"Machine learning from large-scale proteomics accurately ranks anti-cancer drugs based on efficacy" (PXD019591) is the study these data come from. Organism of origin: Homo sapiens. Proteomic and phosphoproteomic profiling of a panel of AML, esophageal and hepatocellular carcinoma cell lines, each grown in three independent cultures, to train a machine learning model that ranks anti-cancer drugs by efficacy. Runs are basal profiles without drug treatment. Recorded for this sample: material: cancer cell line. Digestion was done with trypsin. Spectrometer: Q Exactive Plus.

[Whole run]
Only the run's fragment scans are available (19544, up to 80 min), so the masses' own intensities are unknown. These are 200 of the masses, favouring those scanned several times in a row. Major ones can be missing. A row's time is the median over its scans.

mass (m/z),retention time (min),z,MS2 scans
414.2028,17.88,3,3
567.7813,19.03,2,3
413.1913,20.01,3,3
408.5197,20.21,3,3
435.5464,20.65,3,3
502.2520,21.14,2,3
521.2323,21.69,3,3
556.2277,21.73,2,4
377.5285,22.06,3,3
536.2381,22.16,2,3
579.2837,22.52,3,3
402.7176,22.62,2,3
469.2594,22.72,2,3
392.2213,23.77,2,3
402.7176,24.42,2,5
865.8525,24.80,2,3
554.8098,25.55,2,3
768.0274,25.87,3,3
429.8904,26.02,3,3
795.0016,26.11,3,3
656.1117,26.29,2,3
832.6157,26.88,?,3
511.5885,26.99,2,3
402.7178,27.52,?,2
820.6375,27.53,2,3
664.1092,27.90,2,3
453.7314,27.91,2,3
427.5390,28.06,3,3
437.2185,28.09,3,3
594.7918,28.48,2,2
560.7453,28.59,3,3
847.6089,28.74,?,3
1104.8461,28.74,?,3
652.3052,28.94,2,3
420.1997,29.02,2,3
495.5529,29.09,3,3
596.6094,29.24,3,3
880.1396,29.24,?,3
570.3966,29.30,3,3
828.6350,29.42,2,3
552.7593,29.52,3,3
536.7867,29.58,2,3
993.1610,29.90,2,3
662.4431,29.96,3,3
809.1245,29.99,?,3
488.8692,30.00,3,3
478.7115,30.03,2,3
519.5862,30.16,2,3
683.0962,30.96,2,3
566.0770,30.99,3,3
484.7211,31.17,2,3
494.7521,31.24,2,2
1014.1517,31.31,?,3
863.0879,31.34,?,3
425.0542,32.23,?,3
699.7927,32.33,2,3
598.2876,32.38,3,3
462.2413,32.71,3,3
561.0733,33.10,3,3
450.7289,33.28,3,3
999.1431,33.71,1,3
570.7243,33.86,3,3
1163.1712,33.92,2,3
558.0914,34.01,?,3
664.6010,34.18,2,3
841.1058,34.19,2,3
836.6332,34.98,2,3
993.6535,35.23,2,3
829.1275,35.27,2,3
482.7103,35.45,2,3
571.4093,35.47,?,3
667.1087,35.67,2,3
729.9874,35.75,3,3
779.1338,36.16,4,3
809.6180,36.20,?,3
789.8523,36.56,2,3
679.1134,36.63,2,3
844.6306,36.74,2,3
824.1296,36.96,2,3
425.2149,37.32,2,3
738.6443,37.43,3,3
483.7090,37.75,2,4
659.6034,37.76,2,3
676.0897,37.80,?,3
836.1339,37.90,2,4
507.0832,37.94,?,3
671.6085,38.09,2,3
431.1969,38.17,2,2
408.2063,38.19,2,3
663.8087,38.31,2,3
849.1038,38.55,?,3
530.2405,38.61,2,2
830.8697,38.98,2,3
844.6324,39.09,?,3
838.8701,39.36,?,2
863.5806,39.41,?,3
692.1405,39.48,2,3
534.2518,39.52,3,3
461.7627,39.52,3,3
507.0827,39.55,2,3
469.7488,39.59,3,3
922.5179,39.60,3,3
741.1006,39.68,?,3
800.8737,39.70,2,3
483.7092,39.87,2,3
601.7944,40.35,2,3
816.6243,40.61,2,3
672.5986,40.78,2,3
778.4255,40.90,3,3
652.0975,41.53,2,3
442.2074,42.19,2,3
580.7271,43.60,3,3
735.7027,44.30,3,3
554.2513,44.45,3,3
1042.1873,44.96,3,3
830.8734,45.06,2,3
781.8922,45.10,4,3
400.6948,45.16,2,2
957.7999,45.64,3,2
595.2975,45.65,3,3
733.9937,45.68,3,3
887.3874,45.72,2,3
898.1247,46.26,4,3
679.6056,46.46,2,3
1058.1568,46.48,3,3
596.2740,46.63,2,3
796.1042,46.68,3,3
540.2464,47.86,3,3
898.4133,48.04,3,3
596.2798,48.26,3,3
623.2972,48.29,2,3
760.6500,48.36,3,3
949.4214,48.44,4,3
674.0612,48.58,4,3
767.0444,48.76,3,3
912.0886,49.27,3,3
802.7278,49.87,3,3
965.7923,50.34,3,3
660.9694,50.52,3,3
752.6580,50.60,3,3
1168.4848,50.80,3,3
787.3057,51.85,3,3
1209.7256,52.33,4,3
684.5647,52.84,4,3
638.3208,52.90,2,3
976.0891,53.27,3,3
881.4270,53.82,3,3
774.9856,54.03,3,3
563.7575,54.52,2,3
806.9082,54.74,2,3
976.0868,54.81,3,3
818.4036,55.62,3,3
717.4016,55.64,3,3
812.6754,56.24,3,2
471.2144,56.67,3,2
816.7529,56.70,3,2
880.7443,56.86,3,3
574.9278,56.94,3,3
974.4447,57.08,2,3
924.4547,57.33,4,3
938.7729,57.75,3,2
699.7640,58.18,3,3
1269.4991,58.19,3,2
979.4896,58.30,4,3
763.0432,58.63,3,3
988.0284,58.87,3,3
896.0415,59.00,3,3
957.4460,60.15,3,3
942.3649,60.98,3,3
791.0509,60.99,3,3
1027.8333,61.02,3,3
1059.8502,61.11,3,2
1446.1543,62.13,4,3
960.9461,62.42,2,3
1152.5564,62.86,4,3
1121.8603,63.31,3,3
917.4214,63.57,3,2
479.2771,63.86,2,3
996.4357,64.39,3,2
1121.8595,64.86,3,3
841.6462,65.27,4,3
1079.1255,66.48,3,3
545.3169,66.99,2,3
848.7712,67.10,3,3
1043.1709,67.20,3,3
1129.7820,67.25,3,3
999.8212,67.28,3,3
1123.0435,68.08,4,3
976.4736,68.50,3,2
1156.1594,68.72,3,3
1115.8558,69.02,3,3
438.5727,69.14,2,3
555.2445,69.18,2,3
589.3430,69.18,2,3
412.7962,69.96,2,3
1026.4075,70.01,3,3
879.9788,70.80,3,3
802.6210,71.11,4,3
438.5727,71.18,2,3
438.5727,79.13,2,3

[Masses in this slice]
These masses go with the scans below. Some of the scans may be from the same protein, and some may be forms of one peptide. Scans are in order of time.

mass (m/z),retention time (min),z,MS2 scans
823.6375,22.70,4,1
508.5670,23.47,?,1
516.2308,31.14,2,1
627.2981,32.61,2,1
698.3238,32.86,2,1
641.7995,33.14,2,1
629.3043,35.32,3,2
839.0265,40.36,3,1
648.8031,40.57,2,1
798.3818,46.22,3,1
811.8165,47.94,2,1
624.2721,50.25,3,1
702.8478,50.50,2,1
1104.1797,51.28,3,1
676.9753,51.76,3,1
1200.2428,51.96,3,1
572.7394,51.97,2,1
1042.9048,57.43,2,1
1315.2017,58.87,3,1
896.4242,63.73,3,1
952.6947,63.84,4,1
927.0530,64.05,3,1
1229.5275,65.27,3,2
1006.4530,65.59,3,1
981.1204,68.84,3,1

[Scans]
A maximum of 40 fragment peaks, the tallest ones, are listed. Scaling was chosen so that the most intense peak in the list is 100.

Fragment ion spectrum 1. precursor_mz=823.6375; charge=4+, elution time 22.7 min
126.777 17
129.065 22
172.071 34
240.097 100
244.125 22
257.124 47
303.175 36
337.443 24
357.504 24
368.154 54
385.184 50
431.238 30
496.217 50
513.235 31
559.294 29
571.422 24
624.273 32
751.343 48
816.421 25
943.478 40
Peptide: none found

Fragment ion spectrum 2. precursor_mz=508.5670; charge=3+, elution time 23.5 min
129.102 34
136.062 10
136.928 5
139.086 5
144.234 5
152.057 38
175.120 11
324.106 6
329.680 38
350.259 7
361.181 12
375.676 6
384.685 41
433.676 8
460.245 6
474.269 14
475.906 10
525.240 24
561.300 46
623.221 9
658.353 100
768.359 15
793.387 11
Peptide: RS(+79.97)PSDKDPSLGER
Match confidence: fairly confident
Not ruled out: RSPS(+79.97)DKDPSLGER [doubtful]
Fragment assignments for the leading candidate:
129.102 34 n/a
136.062 10 n/a
136.928 5 n/a
139.086 5 n/a
144.234 5 n/a
152.057 38 n/a
175.120 11 y1
324.106 6 b2
329.680 38 y6^2+
350.259 7 n/a
361.181 12 y3
375.676 6 n/a
384.685 41 b7-H3PO4^2+
433.676 8 b7^2+
460.245 6 n/a
474.269 14 y4
475.906 10 precursor-H3PO4^3+
525.240 24 b5-H3PO4
561.300 46 y5
623.221 9 b5
658.353 100 y6
768.359 15 b7-H3PO4
793.387 11 n/a

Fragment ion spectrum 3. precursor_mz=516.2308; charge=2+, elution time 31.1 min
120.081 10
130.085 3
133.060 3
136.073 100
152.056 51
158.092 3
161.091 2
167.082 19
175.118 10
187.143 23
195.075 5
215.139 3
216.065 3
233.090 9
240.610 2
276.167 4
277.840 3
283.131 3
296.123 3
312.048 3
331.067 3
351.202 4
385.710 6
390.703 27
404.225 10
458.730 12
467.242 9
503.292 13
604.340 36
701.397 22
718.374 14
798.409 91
Peptide: YS(+79.97)PTVQTR
Match confidence: confident
Not ruled out: none found
Fragment assignments:
120.081 10 n/a
130.085 3 n/a
133.060 3 n/a
136.073 100 n/a
152.056 51 n/a
158.092 3 y1-NH3
161.091 2 n/a
167.082 19 n/a
175.118 10 y1
187.143 23 n/a
195.075 5 n/a
215.139 3 n/a
216.065 3 n/a
233.090 9 b2-H3PO4
240.610 2 n/a
276.167 4 y2
277.840 3 n/a
283.131 3 n/a
296.123 3 n/a
312.048 3 n/a
331.067 3 b2
351.202 4 y6^2+
385.710 6 y7-H3PO4^2+
390.703 27 n/a
404.225 10 y3
458.730 12 n/a
467.242 9 precursor-H3PO4^2+
503.292 13 y4
604.340 36 y5
701.397 22 y6
718.374 14 n/a
798.409 91 n/a

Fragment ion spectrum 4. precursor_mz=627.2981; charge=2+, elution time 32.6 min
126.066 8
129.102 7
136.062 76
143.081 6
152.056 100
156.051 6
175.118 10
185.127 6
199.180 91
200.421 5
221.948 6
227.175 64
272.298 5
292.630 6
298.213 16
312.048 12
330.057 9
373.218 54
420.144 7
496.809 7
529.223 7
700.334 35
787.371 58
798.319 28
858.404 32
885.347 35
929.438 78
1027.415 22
Peptide: LLAASGSNS(+79.97)PTR
Match confidence: fairly confident
Not ruled out: LLAASGS(+79.97)NSPTR [doubtful]
Fragment assignments for the leading candidate:
126.066 8 n/a
129.102 7 n/a
136.062 76 n/a
143.081 6 internal AA
152.056 100 n/a
156.051 6 n/a
175.118 10 y1
185.127 6 internal LA
199.180 91 a2
200.421 5 n/a
221.948 6 n/a
227.175 64 b2
272.298 5 n/a
292.630 6 n/a
298.213 16 b3
312.048 12 n/a
330.057 9 n/a
373.218 54 y3
420.144 7 n/a
496.809 7 n/a
529.223 7 n/a
700.334 35 y7-H3PO4
787.371 58 y8-H3PO4
798.319 28 y7
858.404 32 y9-H3PO4
885.347 35 y8
929.438 78 y10-H3PO4
1027.415 22 y10

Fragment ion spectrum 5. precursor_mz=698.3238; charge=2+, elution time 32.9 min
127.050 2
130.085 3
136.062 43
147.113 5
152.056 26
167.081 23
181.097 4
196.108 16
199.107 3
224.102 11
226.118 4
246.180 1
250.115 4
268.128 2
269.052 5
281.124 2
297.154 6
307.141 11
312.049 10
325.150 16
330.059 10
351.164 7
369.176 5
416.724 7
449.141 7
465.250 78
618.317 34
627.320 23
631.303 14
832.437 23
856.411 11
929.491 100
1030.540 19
Peptide: TS(+79.97)PTPPESATTVK
Match confidence: fairly confident
Not ruled out: T(+79.97)SPTPPESATTVK [doubtful]
Fragment assignments for the leading candidate:
127.050 2 n/a
130.085 3 y1-NH3
136.062 43 n/a
147.113 5 y1
152.056 26 n/a
167.081 23 n/a
181.097 4 internal PT-H2O
196.108 16 n/a
199.107 3 internal PT
224.102 11 n/a
226.118 4 n/a
246.180 1 y2
250.115 4 n/a
268.128 2 b3-H3PO4
269.052 5 b2
281.124 2 n/a
297.154 6 n/a
307.141 11 n/a
312.049 10 n/a
325.150 16 n/a
330.059 10 n/a
351.164 7 n/a
369.176 5 b4-H3PO4
416.724 7 y8^2+
449.141 7 b4-H2O
465.250 78 y9^2+
618.317 34 n/a
627.320 23 n/a
631.303 14 n/a
832.437 23 y8
856.411 11 n/a
929.491 100 y9
1030.540 19 y10

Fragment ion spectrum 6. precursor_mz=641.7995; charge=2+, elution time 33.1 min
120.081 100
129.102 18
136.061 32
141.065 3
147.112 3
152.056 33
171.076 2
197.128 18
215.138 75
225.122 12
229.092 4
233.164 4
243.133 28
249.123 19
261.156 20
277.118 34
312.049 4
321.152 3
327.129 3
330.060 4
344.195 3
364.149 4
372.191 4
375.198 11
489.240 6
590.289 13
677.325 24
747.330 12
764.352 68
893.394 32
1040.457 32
Peptide: ELFESSTNNNK
Match confidence: confident
Not ruled out: none found
Fragment assignments:
120.081 100 Imm-F
129.102 18 y1-H2O
136.061 32 n/a
141.065 3 n/a
147.112 3 y1
152.056 33 n/a
171.076 2 n/a
197.128 18 n/a
215.138 75 a2
225.122 12 b2-H2O
229.092 4 internal NN
233.164 4 n/a
243.133 28 b2
249.123 19 internal FE-CO
261.156 20 y2
277.118 34 internal FE
312.049 4 n/a
321.152 3 n/a
327.129 3 n/a
330.060 4 n/a
344.195 3 n/a
364.149 4 internal FES
372.191 4 b3-H2O
375.198 11 y3
489.240 6 y4
590.289 13 y5
677.325 24 y6
747.330 12 y7-NH3
764.352 68 y7
893.394 32 y8
1040.457 32 y9

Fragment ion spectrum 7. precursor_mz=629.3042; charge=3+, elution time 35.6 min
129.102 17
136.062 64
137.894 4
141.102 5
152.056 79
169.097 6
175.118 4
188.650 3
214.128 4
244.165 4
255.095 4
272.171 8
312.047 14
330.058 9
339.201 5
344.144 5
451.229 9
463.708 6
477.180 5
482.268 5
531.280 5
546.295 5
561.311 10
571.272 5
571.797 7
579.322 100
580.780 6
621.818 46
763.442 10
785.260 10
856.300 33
Peptide: RGS(+79.97)M(+15.99)EQAPAVALPPTHK
Match confidence: confident
Not ruled out: none found
Fragment assignments:
129.102 17 y1-H2O
136.062 64 n/a
137.894 4 n/a
141.102 5 n/a
152.056 79 n/a
169.097 6 n/a
175.118 4 n/a
188.650 3 n/a
214.128 4 b2
244.165 4 n/a
255.095 4 n/a
272.171 8 n/a
312.047 14 n/a
330.058 9 n/a
339.201 5 internal APAV
344.144 5 b6-H3PO4^2+
451.229 9 n/a
463.708 6 b9-H3PO4^2+
477.180 5 b8^2+
482.268 5 y4
531.280 5 n/a
546.295 5 n/a
561.311 10 y5-H2O
571.272 5 n/a
571.797 7 n/a
579.322 100 y5
580.780 6 n/a
621.818 46 n/a
763.442 10 y7
785.260 10 b6
856.300 33 b7

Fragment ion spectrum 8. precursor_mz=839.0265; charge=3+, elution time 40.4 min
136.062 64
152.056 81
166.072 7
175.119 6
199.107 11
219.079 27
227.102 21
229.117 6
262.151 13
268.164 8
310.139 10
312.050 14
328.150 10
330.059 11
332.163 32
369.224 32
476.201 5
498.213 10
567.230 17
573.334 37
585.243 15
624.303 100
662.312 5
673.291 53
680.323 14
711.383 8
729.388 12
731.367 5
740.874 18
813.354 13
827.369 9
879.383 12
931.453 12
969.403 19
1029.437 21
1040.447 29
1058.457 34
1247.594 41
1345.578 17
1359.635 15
Peptide: HTGMASIDSSAPETTSDSS(+79.97)PTLSR
Match confidence: leaning
Not ruled out: HTGMASIDSSAPETTSDS(+79.97)SPTLSR [doubtful]
Fragment assignments for the leading candidate:
136.062 64 n/a
152.056 81 n/a
166.072 7 n/a
175.119 6 y1
199.107 11 n/a
219.079 27 n/a
227.102 21 n/a
229.117 6 n/a
262.151 13 y2
268.164 8 n/a
310.139 10 internal PET-H2O
312.050 14 n/a
328.150 10 internal PET
330.059 11 n/a
332.163 32 n/a
369.224 32 n/a
476.201 5 n/a
498.213 10 b5
567.230 17 b6-H2O
573.334 37 y5
585.243 15 b6
624.303 100 n/a
662.312 5 n/a
673.291 53 n/a
680.323 14 b7-H2O
711.383 8 n/a
729.388 12 y7-H3PO4
731.367 5 n/a
740.874 18 n/a
813.354 13 b8
827.369 9 y7
879.383 12 n/a
931.453 12 y9-H3PO4
969.403 19 b10-H2O
1029.437 21 n/a
1040.447 29 b11-H2O
1058.457 34 b11
1247.594 41 n/a
1345.578 17 n/a
1359.635 15 y13-H3PO4

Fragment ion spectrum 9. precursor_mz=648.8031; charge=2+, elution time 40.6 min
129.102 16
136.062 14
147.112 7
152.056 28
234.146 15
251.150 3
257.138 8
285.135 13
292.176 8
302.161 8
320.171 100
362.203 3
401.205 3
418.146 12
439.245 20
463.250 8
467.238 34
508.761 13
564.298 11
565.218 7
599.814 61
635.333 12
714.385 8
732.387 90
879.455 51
Peptide: S(+79.97)LHFPATTQSK
Match confidence: confident
Not ruled out: none found
Fragment assignments:
129.102 16 y1-H2O
136.062 14 n/a
147.112 7 y1
152.056 28 n/a
234.146 15 y2
251.150 3 internal LH
257.138 8 internal HF-CO
285.135 13 internal HF
292.176 8 n/a
302.161 8 n/a
320.171 100 b3-H3PO4
362.203 3 y3
401.205 3 n/a
418.146 12 b3
439.245 20 n/a
463.250 8 y4
467.238 34 b4-H3PO4
508.761 13 y9^2+
564.298 11 y5
565.218 7 b4
599.814 61 precursor-H3PO4^2+
635.333 12 y6
714.385 8 n/a
732.387 90 y7
879.455 51 y8

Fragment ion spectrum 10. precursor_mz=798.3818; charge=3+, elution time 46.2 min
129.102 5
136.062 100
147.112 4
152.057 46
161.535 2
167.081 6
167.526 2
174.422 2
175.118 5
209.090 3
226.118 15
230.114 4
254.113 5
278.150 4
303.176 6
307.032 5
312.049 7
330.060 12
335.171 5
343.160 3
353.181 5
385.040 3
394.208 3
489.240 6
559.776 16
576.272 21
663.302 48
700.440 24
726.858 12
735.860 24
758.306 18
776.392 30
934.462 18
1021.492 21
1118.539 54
Peptide: IATQSQIT(+79.97)PPGTPSSALSSGEQR
Match confidence: tentative
Not ruled out: IATQS(+79.97)QITPPGTPSSALSSGEQR [doubtful]; IAT(+79.97)QSQITPPGTPSSALSSGEQR [doubtful]
Fragment assignments for the leading candidate:
129.102 5 n/a
136.062 100 n/a
147.112 4 n/a
152.057 46 n/a
161.535 2 n/a
167.081 6 n/a
167.526 2 n/a
174.422 2 n/a
175.118 5 y1
209.090 3 n/a
226.118 15 n/a
230.114 4 internal TQ
254.113 5 n/a
278.150 4 n/a
303.176 6 y2
307.032 5 n/a
312.049 7 n/a
330.060 12 n/a
335.171 5 n/a
343.160 3 internal GTPS
353.181 5 internal PPGT
385.040 3 n/a
394.208 3 n/a
489.240 6 y4
559.776 16 y11^2+
576.272 21 y5
663.302 48 y6
700.440 24 n/a
726.858 12 y15-H2O^2+
735.860 24 y15^2+
758.306 18 n/a
776.392 30 y7
934.462 18 y9
1021.492 21 y10
1118.539 54 y11

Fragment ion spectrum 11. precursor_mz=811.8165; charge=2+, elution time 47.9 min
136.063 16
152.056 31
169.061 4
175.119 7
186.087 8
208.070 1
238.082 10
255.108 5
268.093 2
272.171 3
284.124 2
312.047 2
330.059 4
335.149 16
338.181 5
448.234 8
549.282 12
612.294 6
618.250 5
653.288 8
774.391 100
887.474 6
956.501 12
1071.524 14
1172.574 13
Peptide: GQS(+79.97)TDS(+79.97)LPQTIC(+57.02)R
Match confidence: fairly confident
Not ruled out: none found
Fragment assignments:
136.063 16 n/a
152.056 31 n/a
169.061 4 b2-NH3
175.119 7 y1
186.087 8 b2
208.070 1 n/a
238.082 10 n/a
255.108 5 b3-H3PO4
268.093 2 n/a
272.171 3 n/a
284.124 2 n/a
312.047 2 n/a
330.059 4 n/a
335.149 16 y2
338.181 5 n/a
448.234 8 y3
549.282 12 y4
612.294 6 n/a
618.250 5 n/a
653.288 8 n/a
774.391 100 y6
887.474 6 y7
956.501 12 y8-H3PO4
1071.524 14 y9-H3PO4
1172.574 13 y10-H3PO4

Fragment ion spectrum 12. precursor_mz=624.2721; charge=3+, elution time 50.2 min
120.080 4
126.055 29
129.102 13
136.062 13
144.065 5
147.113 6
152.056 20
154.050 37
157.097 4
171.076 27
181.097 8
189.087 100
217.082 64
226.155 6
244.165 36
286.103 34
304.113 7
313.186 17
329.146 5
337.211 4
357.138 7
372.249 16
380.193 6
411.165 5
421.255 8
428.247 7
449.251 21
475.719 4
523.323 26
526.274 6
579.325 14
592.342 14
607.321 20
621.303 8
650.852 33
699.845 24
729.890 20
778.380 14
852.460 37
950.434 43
Peptide: SESAPTLHPYS(+79.97)PLS(+79.97)PK
Match confidence: fairly confident
Not ruled out: SESAPTLHPY(+79.97)SPLS(+79.97)PK [doubtful]
Fragment assignments for the leading candidate:
120.080 4 n/a
126.055 29 n/a
129.102 13 y1-H2O
136.062 13 n/a
144.065 5 n/a
147.113 6 y1
152.056 20 n/a
154.050 37 n/a
157.097 4 y3-H3PO4^2+
171.076 27 n/a
181.097 8 n/a
189.087 100 a2
217.082 64 b2
226.155 6 y2-H2O
244.165 36 y2
286.103 34 b3-H2O
304.113 7 b3
313.186 17 y3-H3PO4
329.146 5 n/a
337.211 4 n/a
357.138 7 b4-H2O
372.249 16 n/a
380.193 6 n/a
411.165 5 y3
421.255 8 n/a
428.247 7 n/a
449.251 21 internal PTLH
475.719 4 y8-H3PO4^2+
523.323 26 y5-H3PO4
526.274 6 n/a
579.325 14 n/a
592.342 14 n/a
607.321 20 n/a
621.303 8 y5
650.852 33 n/a
699.845 24 y12-H3PO4^2+
729.890 20 n/a
778.380 14 n/a
852.460 37 n/a
950.434 43 y8-H3PO4

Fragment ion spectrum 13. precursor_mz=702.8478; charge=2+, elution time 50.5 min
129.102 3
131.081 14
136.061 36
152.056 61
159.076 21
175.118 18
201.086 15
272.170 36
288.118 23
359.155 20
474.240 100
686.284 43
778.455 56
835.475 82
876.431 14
Peptide: SAEALGPGALVS(+79.97)PR
Match confidence: confident
Not ruled out: none found
Fragment assignments:
129.102 3 n/a
131.081 14 a2
136.061 36 n/a
152.056 61 n/a
159.076 21 b2
175.118 18 y1
201.086 15 internal AE
272.170 36 y2
288.118 23 b3
359.155 20 b4
474.240 100 n/a
686.284 43 n/a
778.455 56 y8-H3PO4
835.475 82 y9-H3PO4
876.431 14 y8

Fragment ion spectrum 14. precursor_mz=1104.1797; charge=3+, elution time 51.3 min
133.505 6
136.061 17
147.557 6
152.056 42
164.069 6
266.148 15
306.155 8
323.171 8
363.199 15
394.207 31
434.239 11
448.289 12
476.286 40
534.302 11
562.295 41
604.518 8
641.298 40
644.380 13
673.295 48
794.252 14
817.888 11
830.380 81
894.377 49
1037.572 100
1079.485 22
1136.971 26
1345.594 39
Peptide: AGPPAPAPPAPIPPPAPSQSS(+79.97)PPEQPQSM(+15.99)EMR
Match confidence: doubtful
Not ruled out: AGPPAPAPPAPIPPPAPS(+79.97)QSSPPEQPQSM(+15.99)EMR [doubtful]; AGPPAPAPPAPIPPPAPSQS(+79.97)SPPEQPQSM(+15.99)EMR [doubtful]
Fragment assignments for the leading candidate:
133.505 6 n/a
136.061 17 n/a
147.557 6 n/a
152.056 42 n/a
164.069 6 n/a
266.148 15 internal PPA
306.155 8 y2
323.171 8 b4
363.199 15 internal PPAP
394.207 31 b5
434.239 11 internal PPAPA
448.289 12 n/a
476.286 40 internal PPAPI
534.302 11 a7
562.295 41 b7
604.518 8 n/a
641.298 40 y11-CH4SO^2+
644.380 13 n/a
673.295 48 y11^2+
794.252 14 n/a
817.888 11 n/a
830.380 81 y7-CH4SO
894.377 49 y7
1037.572 100 b12
1079.485 22 n/a
1136.971 26 n/a
1345.594 39 n/a

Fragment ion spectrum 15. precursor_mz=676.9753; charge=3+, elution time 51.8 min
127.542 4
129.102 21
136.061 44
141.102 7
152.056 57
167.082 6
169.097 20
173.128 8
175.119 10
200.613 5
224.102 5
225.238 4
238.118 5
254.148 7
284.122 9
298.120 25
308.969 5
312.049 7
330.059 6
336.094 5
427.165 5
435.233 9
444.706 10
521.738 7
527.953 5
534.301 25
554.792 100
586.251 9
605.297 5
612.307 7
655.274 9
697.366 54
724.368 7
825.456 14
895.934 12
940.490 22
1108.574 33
Peptide: APS(+79.97)PMEIDPADKYVYPR
Match confidence: confident
Not ruled out: none found
Fragment assignments:
127.542 4 n/a
129.102 21 n/a
136.061 44 n/a
141.102 7 a2
152.056 57 n/a
167.082 6 n/a
169.097 20 b2
173.128 8 n/a
175.119 10 y1
200.613 5 n/a
224.102 5 n/a
225.238 4 n/a
238.118 5 b3-H3PO4
254.148 7 n/a
284.122 9 internal DPA
298.120 25 n/a
308.969 5 n/a
312.049 7 n/a
330.059 6 n/a
336.094 5 b3
427.165 5 n/a
435.233 9 y3
444.706 10 n/a
521.738 7 n/a
527.953 5 n/a
534.301 25 y4
554.792 100 y9^2+
586.251 9 internal PMEID
605.297 5 n/a
612.307 7 y10^2+
655.274 9 n/a
697.366 54 y5
724.368 7 y12-H2O^2+
825.456 14 y6
895.934 12 n/a
940.490 22 y7
1108.574 33 y9

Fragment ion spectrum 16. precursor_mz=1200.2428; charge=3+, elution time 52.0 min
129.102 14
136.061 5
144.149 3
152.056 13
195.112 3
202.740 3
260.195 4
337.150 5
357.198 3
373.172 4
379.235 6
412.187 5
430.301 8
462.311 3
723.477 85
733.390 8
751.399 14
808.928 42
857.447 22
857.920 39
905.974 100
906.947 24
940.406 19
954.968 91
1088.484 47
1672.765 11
Peptide: EDKPPLAPSGGTEGPEQPPPPC(+57.02)PSQTGS(+79.97)PPVGLIK
Match confidence: tentative
Not ruled out: EDKPPLAPSGGTEGPEQPPPPC(+57.02)PSQT(+79.97)GSPPVGLIK [doubtful]
Fragment assignments for the leading candidate:
129.102 14 y1-H2O
136.061 5 n/a
144.149 3 n/a
152.056 13 n/a
195.112 3 internal PP
202.740 3 n/a
260.195 4 y2
337.150 5 n/a
357.198 3 n/a
373.172 4 b3
379.235 6 internal PPLA
412.187 5 n/a
430.301 8 y4
462.311 3 n/a
723.477 85 y7
733.390 8 b7-H2O
751.399 14 b7
808.928 42 y16-H3PO4^2+
857.447 22 y17-H3PO4^2+
857.920 39 y16^2+
905.974 100 y18-H3PO4^2+
906.947 24 n/a
940.406 19 n/a
954.968 91 y18^2+
1088.484 47 n/a
1672.765 11 n/a

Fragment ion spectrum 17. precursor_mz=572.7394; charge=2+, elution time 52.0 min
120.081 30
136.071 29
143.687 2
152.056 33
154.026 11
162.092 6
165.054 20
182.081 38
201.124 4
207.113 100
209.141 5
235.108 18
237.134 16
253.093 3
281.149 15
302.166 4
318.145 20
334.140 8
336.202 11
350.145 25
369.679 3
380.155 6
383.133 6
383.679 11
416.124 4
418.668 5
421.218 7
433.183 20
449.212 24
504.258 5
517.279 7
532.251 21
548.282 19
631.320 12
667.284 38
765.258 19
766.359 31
Peptide: SFT(+79.97)PDHVVY
Match confidence: confident
Not ruled out: none found
Fragment assignments:
120.081 30 Imm-F
136.071 29 n/a
143.687 2 n/a
152.056 33 n/a
154.026 11 n/a
162.092 6 n/a
165.054 20 n/a
182.081 38 y1
201.124 4 n/a
207.113 100 a2
209.141 5 internal HV-CO
235.108 18 b2
237.134 16 internal HV
253.093 3 internal DH
281.149 15 y2
302.166 4 n/a
318.145 20 b3-H3PO4
334.140 8 b6-H3PO4^2+
336.202 11 internal HVV
350.145 25 internal PDH
369.679 3 n/a
380.155 6 n/a
383.133 6 b6^2+
383.679 11 b7-H3PO4^2+
416.124 4 b3
418.668 5 n/a
421.218 7 n/a
433.183 20 n/a
449.212 24 internal PDHV
504.258 5 n/a
517.279 7 y4
532.251 21 n/a
548.282 19 internal PDHVV
631.320 12 n/a
667.284 38 b6-H3PO4
765.258 19 b6
766.359 31 b7-H3PO4

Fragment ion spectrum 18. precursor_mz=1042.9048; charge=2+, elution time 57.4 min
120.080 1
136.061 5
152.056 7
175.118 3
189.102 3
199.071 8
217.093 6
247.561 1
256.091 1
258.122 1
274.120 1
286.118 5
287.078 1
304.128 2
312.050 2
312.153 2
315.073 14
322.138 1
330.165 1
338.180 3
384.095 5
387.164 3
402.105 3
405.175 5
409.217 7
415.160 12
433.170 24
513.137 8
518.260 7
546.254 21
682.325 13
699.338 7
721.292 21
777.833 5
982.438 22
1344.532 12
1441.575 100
Peptide: S(+79.97)FSELPSC(+57.02)DGNESWAYR
Match confidence: fairly confident
Not ruled out: SFS(+79.97)ELPSC(+57.02)DGNESWAYR [doubtful]
Fragment assignments for the leading candidate:
120.080 1 Imm-F
136.061 5 n/a
152.056 7 n/a
175.118 3 y1
189.102 3 n/a
199.071 8 n/a
217.093 6 n/a
247.561 1 n/a
256.091 1 n/a
258.122 1 internal WA
274.120 1 internal SW
286.118 5 n/a
287.078 1 a2
304.128 2 b3-H3PO4
312.050 2 n/a
312.153 2 internal SEL-H2O
315.073 14 b2
322.138 1 n/a
330.165 1 internal SEL
338.180 3 y2
384.095 5 b3-H2O
387.164 3 n/a
402.105 3 b3
405.175 5 n/a
409.217 7 y3
415.160 12 n/a
433.170 24 b4-H3PO4
513.137 8 b4-H2O
518.260 7 n/a
546.254 21 b5-H3PO4
682.325 13 y5
699.338 7 n/a
721.292 21 y12^2+
777.833 5 y13^2+
982.438 22 y8
1344.532 12 y11
1441.575 100 y12

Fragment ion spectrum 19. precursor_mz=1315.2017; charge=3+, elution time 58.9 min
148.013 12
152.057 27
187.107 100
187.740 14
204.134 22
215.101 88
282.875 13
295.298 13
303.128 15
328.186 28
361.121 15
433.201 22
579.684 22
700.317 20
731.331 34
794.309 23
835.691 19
Peptide: DVISNTS(+79.97)DVIGTC(+57.02)EAADVAQKVDEDSAEDTQS(+79.97)NDGK
Match confidence: doubtful
Not ruled out: DVISNTSDVIGTC(+57.02)EAADVAQKVDEDS(+79.97)AEDTQS(+79.97)NDGK [doubtful]; DVISNTS(+79.97)DVIGTC(+57.02)EAADVAQKVDEDSAEDT(+79.97)QSNDGK [doubtful]; DVISNTSDVIGTC(+57.02)EAADVAQKVDEDS(+79.97)AEDT(+79.97)QSNDGK [doubtful]
Fragment assignments for the leading candidate:
148.013 12 n/a
152.057 27 n/a
187.107 100 a2
187.740 14 n/a
204.134 22 y2
215.101 88 b2
282.875 13 n/a
295.298 13 n/a
303.128 15 internal SNT
328.186 28 b3
361.121 15 internal C(+57.02)EA
433.201 22 y4
579.684 22 n/a
700.317 20 n/a
731.331 34 y7-H3PO4
794.309 23 n/a
835.691 19 n/a

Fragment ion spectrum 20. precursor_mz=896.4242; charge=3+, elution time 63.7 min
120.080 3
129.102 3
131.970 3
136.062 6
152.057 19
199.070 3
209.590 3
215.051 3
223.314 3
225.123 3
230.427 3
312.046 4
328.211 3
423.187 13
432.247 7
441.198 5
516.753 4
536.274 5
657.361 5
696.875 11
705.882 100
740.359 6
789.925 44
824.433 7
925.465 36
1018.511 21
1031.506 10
Peptide: (-17.03)-QLESLWSDS(+79.97)PAPPGPQAGPPSRPPR
Match confidence: fairly confident
Not ruled out: none found
Fragment assignments:
120.080 3 n/a
129.102 3 n/a
131.970 3 n/a
136.062 6 n/a
152.057 19 n/a
199.070 3 n/a
209.590 3 n/a
215.051 3 n/a
223.314 3 n/a
225.123 3 b2
230.427 3 n/a
312.046 4 n/a
328.211 3 n/a
423.187 13 b4-H2O
432.247 7 y8^2+
441.198 5 b4
516.753 4 n/a
536.274 5 b5-H2O
657.361 5 y13^2+
696.875 11 y14-H2O^2+
705.882 100 y14^2+
740.359 6 b6
789.925 44 y16^2+
824.433 7 y17-H3PO4^2+
925.465 36 y19-H3PO4^2+
1018.511 21 y20-H3PO4^2+
1031.506 10 n/a

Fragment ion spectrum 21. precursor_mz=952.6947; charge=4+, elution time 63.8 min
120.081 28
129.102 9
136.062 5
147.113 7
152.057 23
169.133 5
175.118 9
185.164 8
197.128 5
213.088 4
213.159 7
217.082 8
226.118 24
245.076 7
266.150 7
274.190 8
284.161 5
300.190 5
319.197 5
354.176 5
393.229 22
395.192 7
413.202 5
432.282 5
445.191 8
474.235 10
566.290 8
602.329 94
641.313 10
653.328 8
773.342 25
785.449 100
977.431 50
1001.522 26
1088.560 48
Peptide: unidentified

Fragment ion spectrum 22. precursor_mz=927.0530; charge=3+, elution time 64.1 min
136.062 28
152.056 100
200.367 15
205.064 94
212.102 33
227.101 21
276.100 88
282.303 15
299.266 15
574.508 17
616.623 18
Peptide: M(+15.99)GAPESGLAEYLFDKHTLGDSDNES(+79.97)
Match confidence: doubtful
Not ruled out: M(+15.99)GAPESGLAEYLFDKHTLGDS(+79.97)DNES [doubtful]; M(+15.99)GAPES(+79.97)GLAEYLFDKHTLGDSDNES [doubtful]; M(+15.99)GAPESGLAEYLFDKHT(+79.97)LGDSDNES [doubtful]
Fragment assignments for the leading candidate:
136.062 28 n/a
152.056 100 n/a
200.367 15 n/a
205.064 94 b2
212.102 33 b3-CH4SO
227.101 21 internal PE
276.100 88 b3
282.303 15 n/a
299.266 15 n/a
574.508 17 n/a
616.623 18 n/a

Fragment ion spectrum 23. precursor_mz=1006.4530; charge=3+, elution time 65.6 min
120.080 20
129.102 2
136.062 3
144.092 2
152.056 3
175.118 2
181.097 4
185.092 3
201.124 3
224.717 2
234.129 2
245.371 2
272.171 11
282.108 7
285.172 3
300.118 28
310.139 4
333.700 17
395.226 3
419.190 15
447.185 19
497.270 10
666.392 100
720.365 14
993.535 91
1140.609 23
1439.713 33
Peptide: KTS(+79.97)FDQDSDVDIFPSDFPTEPPSLPR
Match confidence: doubtful
Not ruled out: KTSFDQDS(+79.97)DVDIFPSDFPTEPPSLPR [doubtful]; KT(+79.97)SFDQDSDVDIFPSDFPTEPPSLPR [doubtful]
Fragment assignments for the leading candidate:
120.080 20 Imm-F
129.102 2 n/a
136.062 3 n/a
144.092 2 n/a
152.056 3 n/a
175.118 2 y1
181.097 4 n/a
185.092 3 internal PS
201.124 3 internal SL
224.717 2 n/a
234.129 2 n/a
245.371 2 n/a
272.171 11 y2
282.108 7 internal PSD-H2O
285.172 3 y5^2+
300.118 28 internal PSD
310.139 4 n/a
333.700 17 y6^2+
395.226 3 internal PPSL
419.190 15 n/a
447.185 19 internal FPSD
497.270 10 y9^2+
666.392 100 y6
720.365 14 y13^2+
993.535 91 y9
1140.609 23 y10
1439.713 33 y13

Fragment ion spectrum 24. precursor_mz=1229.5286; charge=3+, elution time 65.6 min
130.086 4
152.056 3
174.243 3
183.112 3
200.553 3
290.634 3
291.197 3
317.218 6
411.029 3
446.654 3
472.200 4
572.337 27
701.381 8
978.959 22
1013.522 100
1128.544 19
Peptide: not identified

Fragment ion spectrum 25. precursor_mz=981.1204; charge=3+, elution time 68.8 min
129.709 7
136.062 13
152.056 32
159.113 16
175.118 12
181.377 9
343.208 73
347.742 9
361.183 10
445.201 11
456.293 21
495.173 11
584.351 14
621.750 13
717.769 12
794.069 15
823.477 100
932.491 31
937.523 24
Peptide: SVTDYDFAPFLNNS(+79.97)PQQNPAAQIPAR
Match confidence: tentative
Not ruled out: S(+79.97)VTDYDFAPFLNNSPQQNPAAQIPAR [doubtful]; SVT(+79.97)DYDFAPFLNNSPQQNPAAQIPAR [doubtful]
Fragment assignments for the leading candidate:
129.709 7 n/a
136.062 13 n/a
152.056 32 n/a
159.113 16 a2
175.118 12 y1
181.377 9 n/a
343.208 73 y3
347.742 9 n/a
361.183 10 n/a
445.201 11 n/a
456.293 21 y4
495.173 11 internal TDYD
584.351 14 y5
621.750 13 n/a
717.769 12 n/a
794.069 15 n/a
823.477 100 y8
932.491 31 n/a
937.523 24 y9

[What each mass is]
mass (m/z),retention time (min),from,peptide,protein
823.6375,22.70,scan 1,unknown,-
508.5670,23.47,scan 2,RS(+79.97)PSDKDPSLGER (site uncertain),EXPH5
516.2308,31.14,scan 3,YS(+79.97)PTVQTR,PPL
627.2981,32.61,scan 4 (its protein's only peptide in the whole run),LLAASGSNS(+79.97)PTR (site uncertain),CREBZF (rests on one peptide)
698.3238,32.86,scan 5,TS(+79.97)PTPPESATTVK (site uncertain),SPECC1
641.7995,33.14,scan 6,ELFESSTNNNK,MYO6
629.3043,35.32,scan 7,RGS(+79.97)M(+15.99)EQAPAVALPPTHK,PPP1R13L
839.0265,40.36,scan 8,HTGMASIDSSAPETTSDSS(+79.97)PTLSR (site uncertain),ZSWIM8
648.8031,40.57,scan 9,S(+79.97)LHFPATTQSK,EXPH5
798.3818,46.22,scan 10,IATQSQIT(+79.97)PPGTPSSALSSGEQR (site uncertain),SPICE1
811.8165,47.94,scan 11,GQS(+79.97)TDS(+79.97)LPQTIC(+57.02)R,FRMD6
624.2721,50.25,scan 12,SESAPTLHPYS(+79.97)PLS(+79.97)PK (site uncertain),PPP1R13L
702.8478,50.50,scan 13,SAEALGPGALVS(+79.97)PR,ARHGAP23
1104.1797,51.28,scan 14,AGPPAPAPPAPIPPPAPSQSS(+79.97)PPEQPQSM(+15.99)EMR (only a guess),"PPP1R13L, if the peptide is right"
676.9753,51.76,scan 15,APS(+79.97)PMEIDPADKYVYPR,EXPH5
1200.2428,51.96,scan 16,EDKPPLAPSGGTEGPEQPPPPC(+57.02)PSQTGS(+79.97)PPVGLIK (only a guess),"ATXN2L, if the peptide is right"
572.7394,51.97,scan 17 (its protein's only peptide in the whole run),SFT(+79.97)PDHVVY,CAVIN1 (rests on one peptide)
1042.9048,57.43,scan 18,S(+79.97)FSELPSC(+57.02)DGNESWAYR (site uncertain),EXPH5
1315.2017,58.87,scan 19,DVISNTS(+79.97)DVIGTC(+57.02)EAADVAQKVDEDSAEDTQS(+79.97)NDGK (only a guess),"SLK, if the peptide is right"
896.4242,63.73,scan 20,(-17.03)-QLESLWSDS(+79.97)PAPPGPQAGPPSRPPR,PPP1R13L
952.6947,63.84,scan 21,unknown,-
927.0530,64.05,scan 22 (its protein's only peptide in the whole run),M(+15.99)GAPESGLAEYLFDKHTLGDSDNES(+79.97) (only a guess),"FTH1, if the peptide is right (rests on one peptide)"
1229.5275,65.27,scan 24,unknown,-
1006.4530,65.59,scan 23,KTS(+79.97)FDQDSDVDIFPSDFPTEPPSLPR (site uncertain),TOP2B
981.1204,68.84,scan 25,SVTDYDFAPFLNNS(+79.97)PQQNPAAQIPAR (only a guess),"MYO6, if the peptide is right"

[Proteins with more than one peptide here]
- Scans 2, 9, 15 and 18: 4 peptides of Exophilin-5 (EXPH5, Q8NEV8). These scans cover residues 341-351, 391-407, 909-921 and 1851-1867 of its 1989 residues.
- Scans 7, 12 and 20: 3 peptides of RelA-associated inhibitor (PPP1R13L, Q8WUF5). These scans cover residues 45-69, 100-115 and 524-540 of its 828 residues. Scan 14 may belong here too.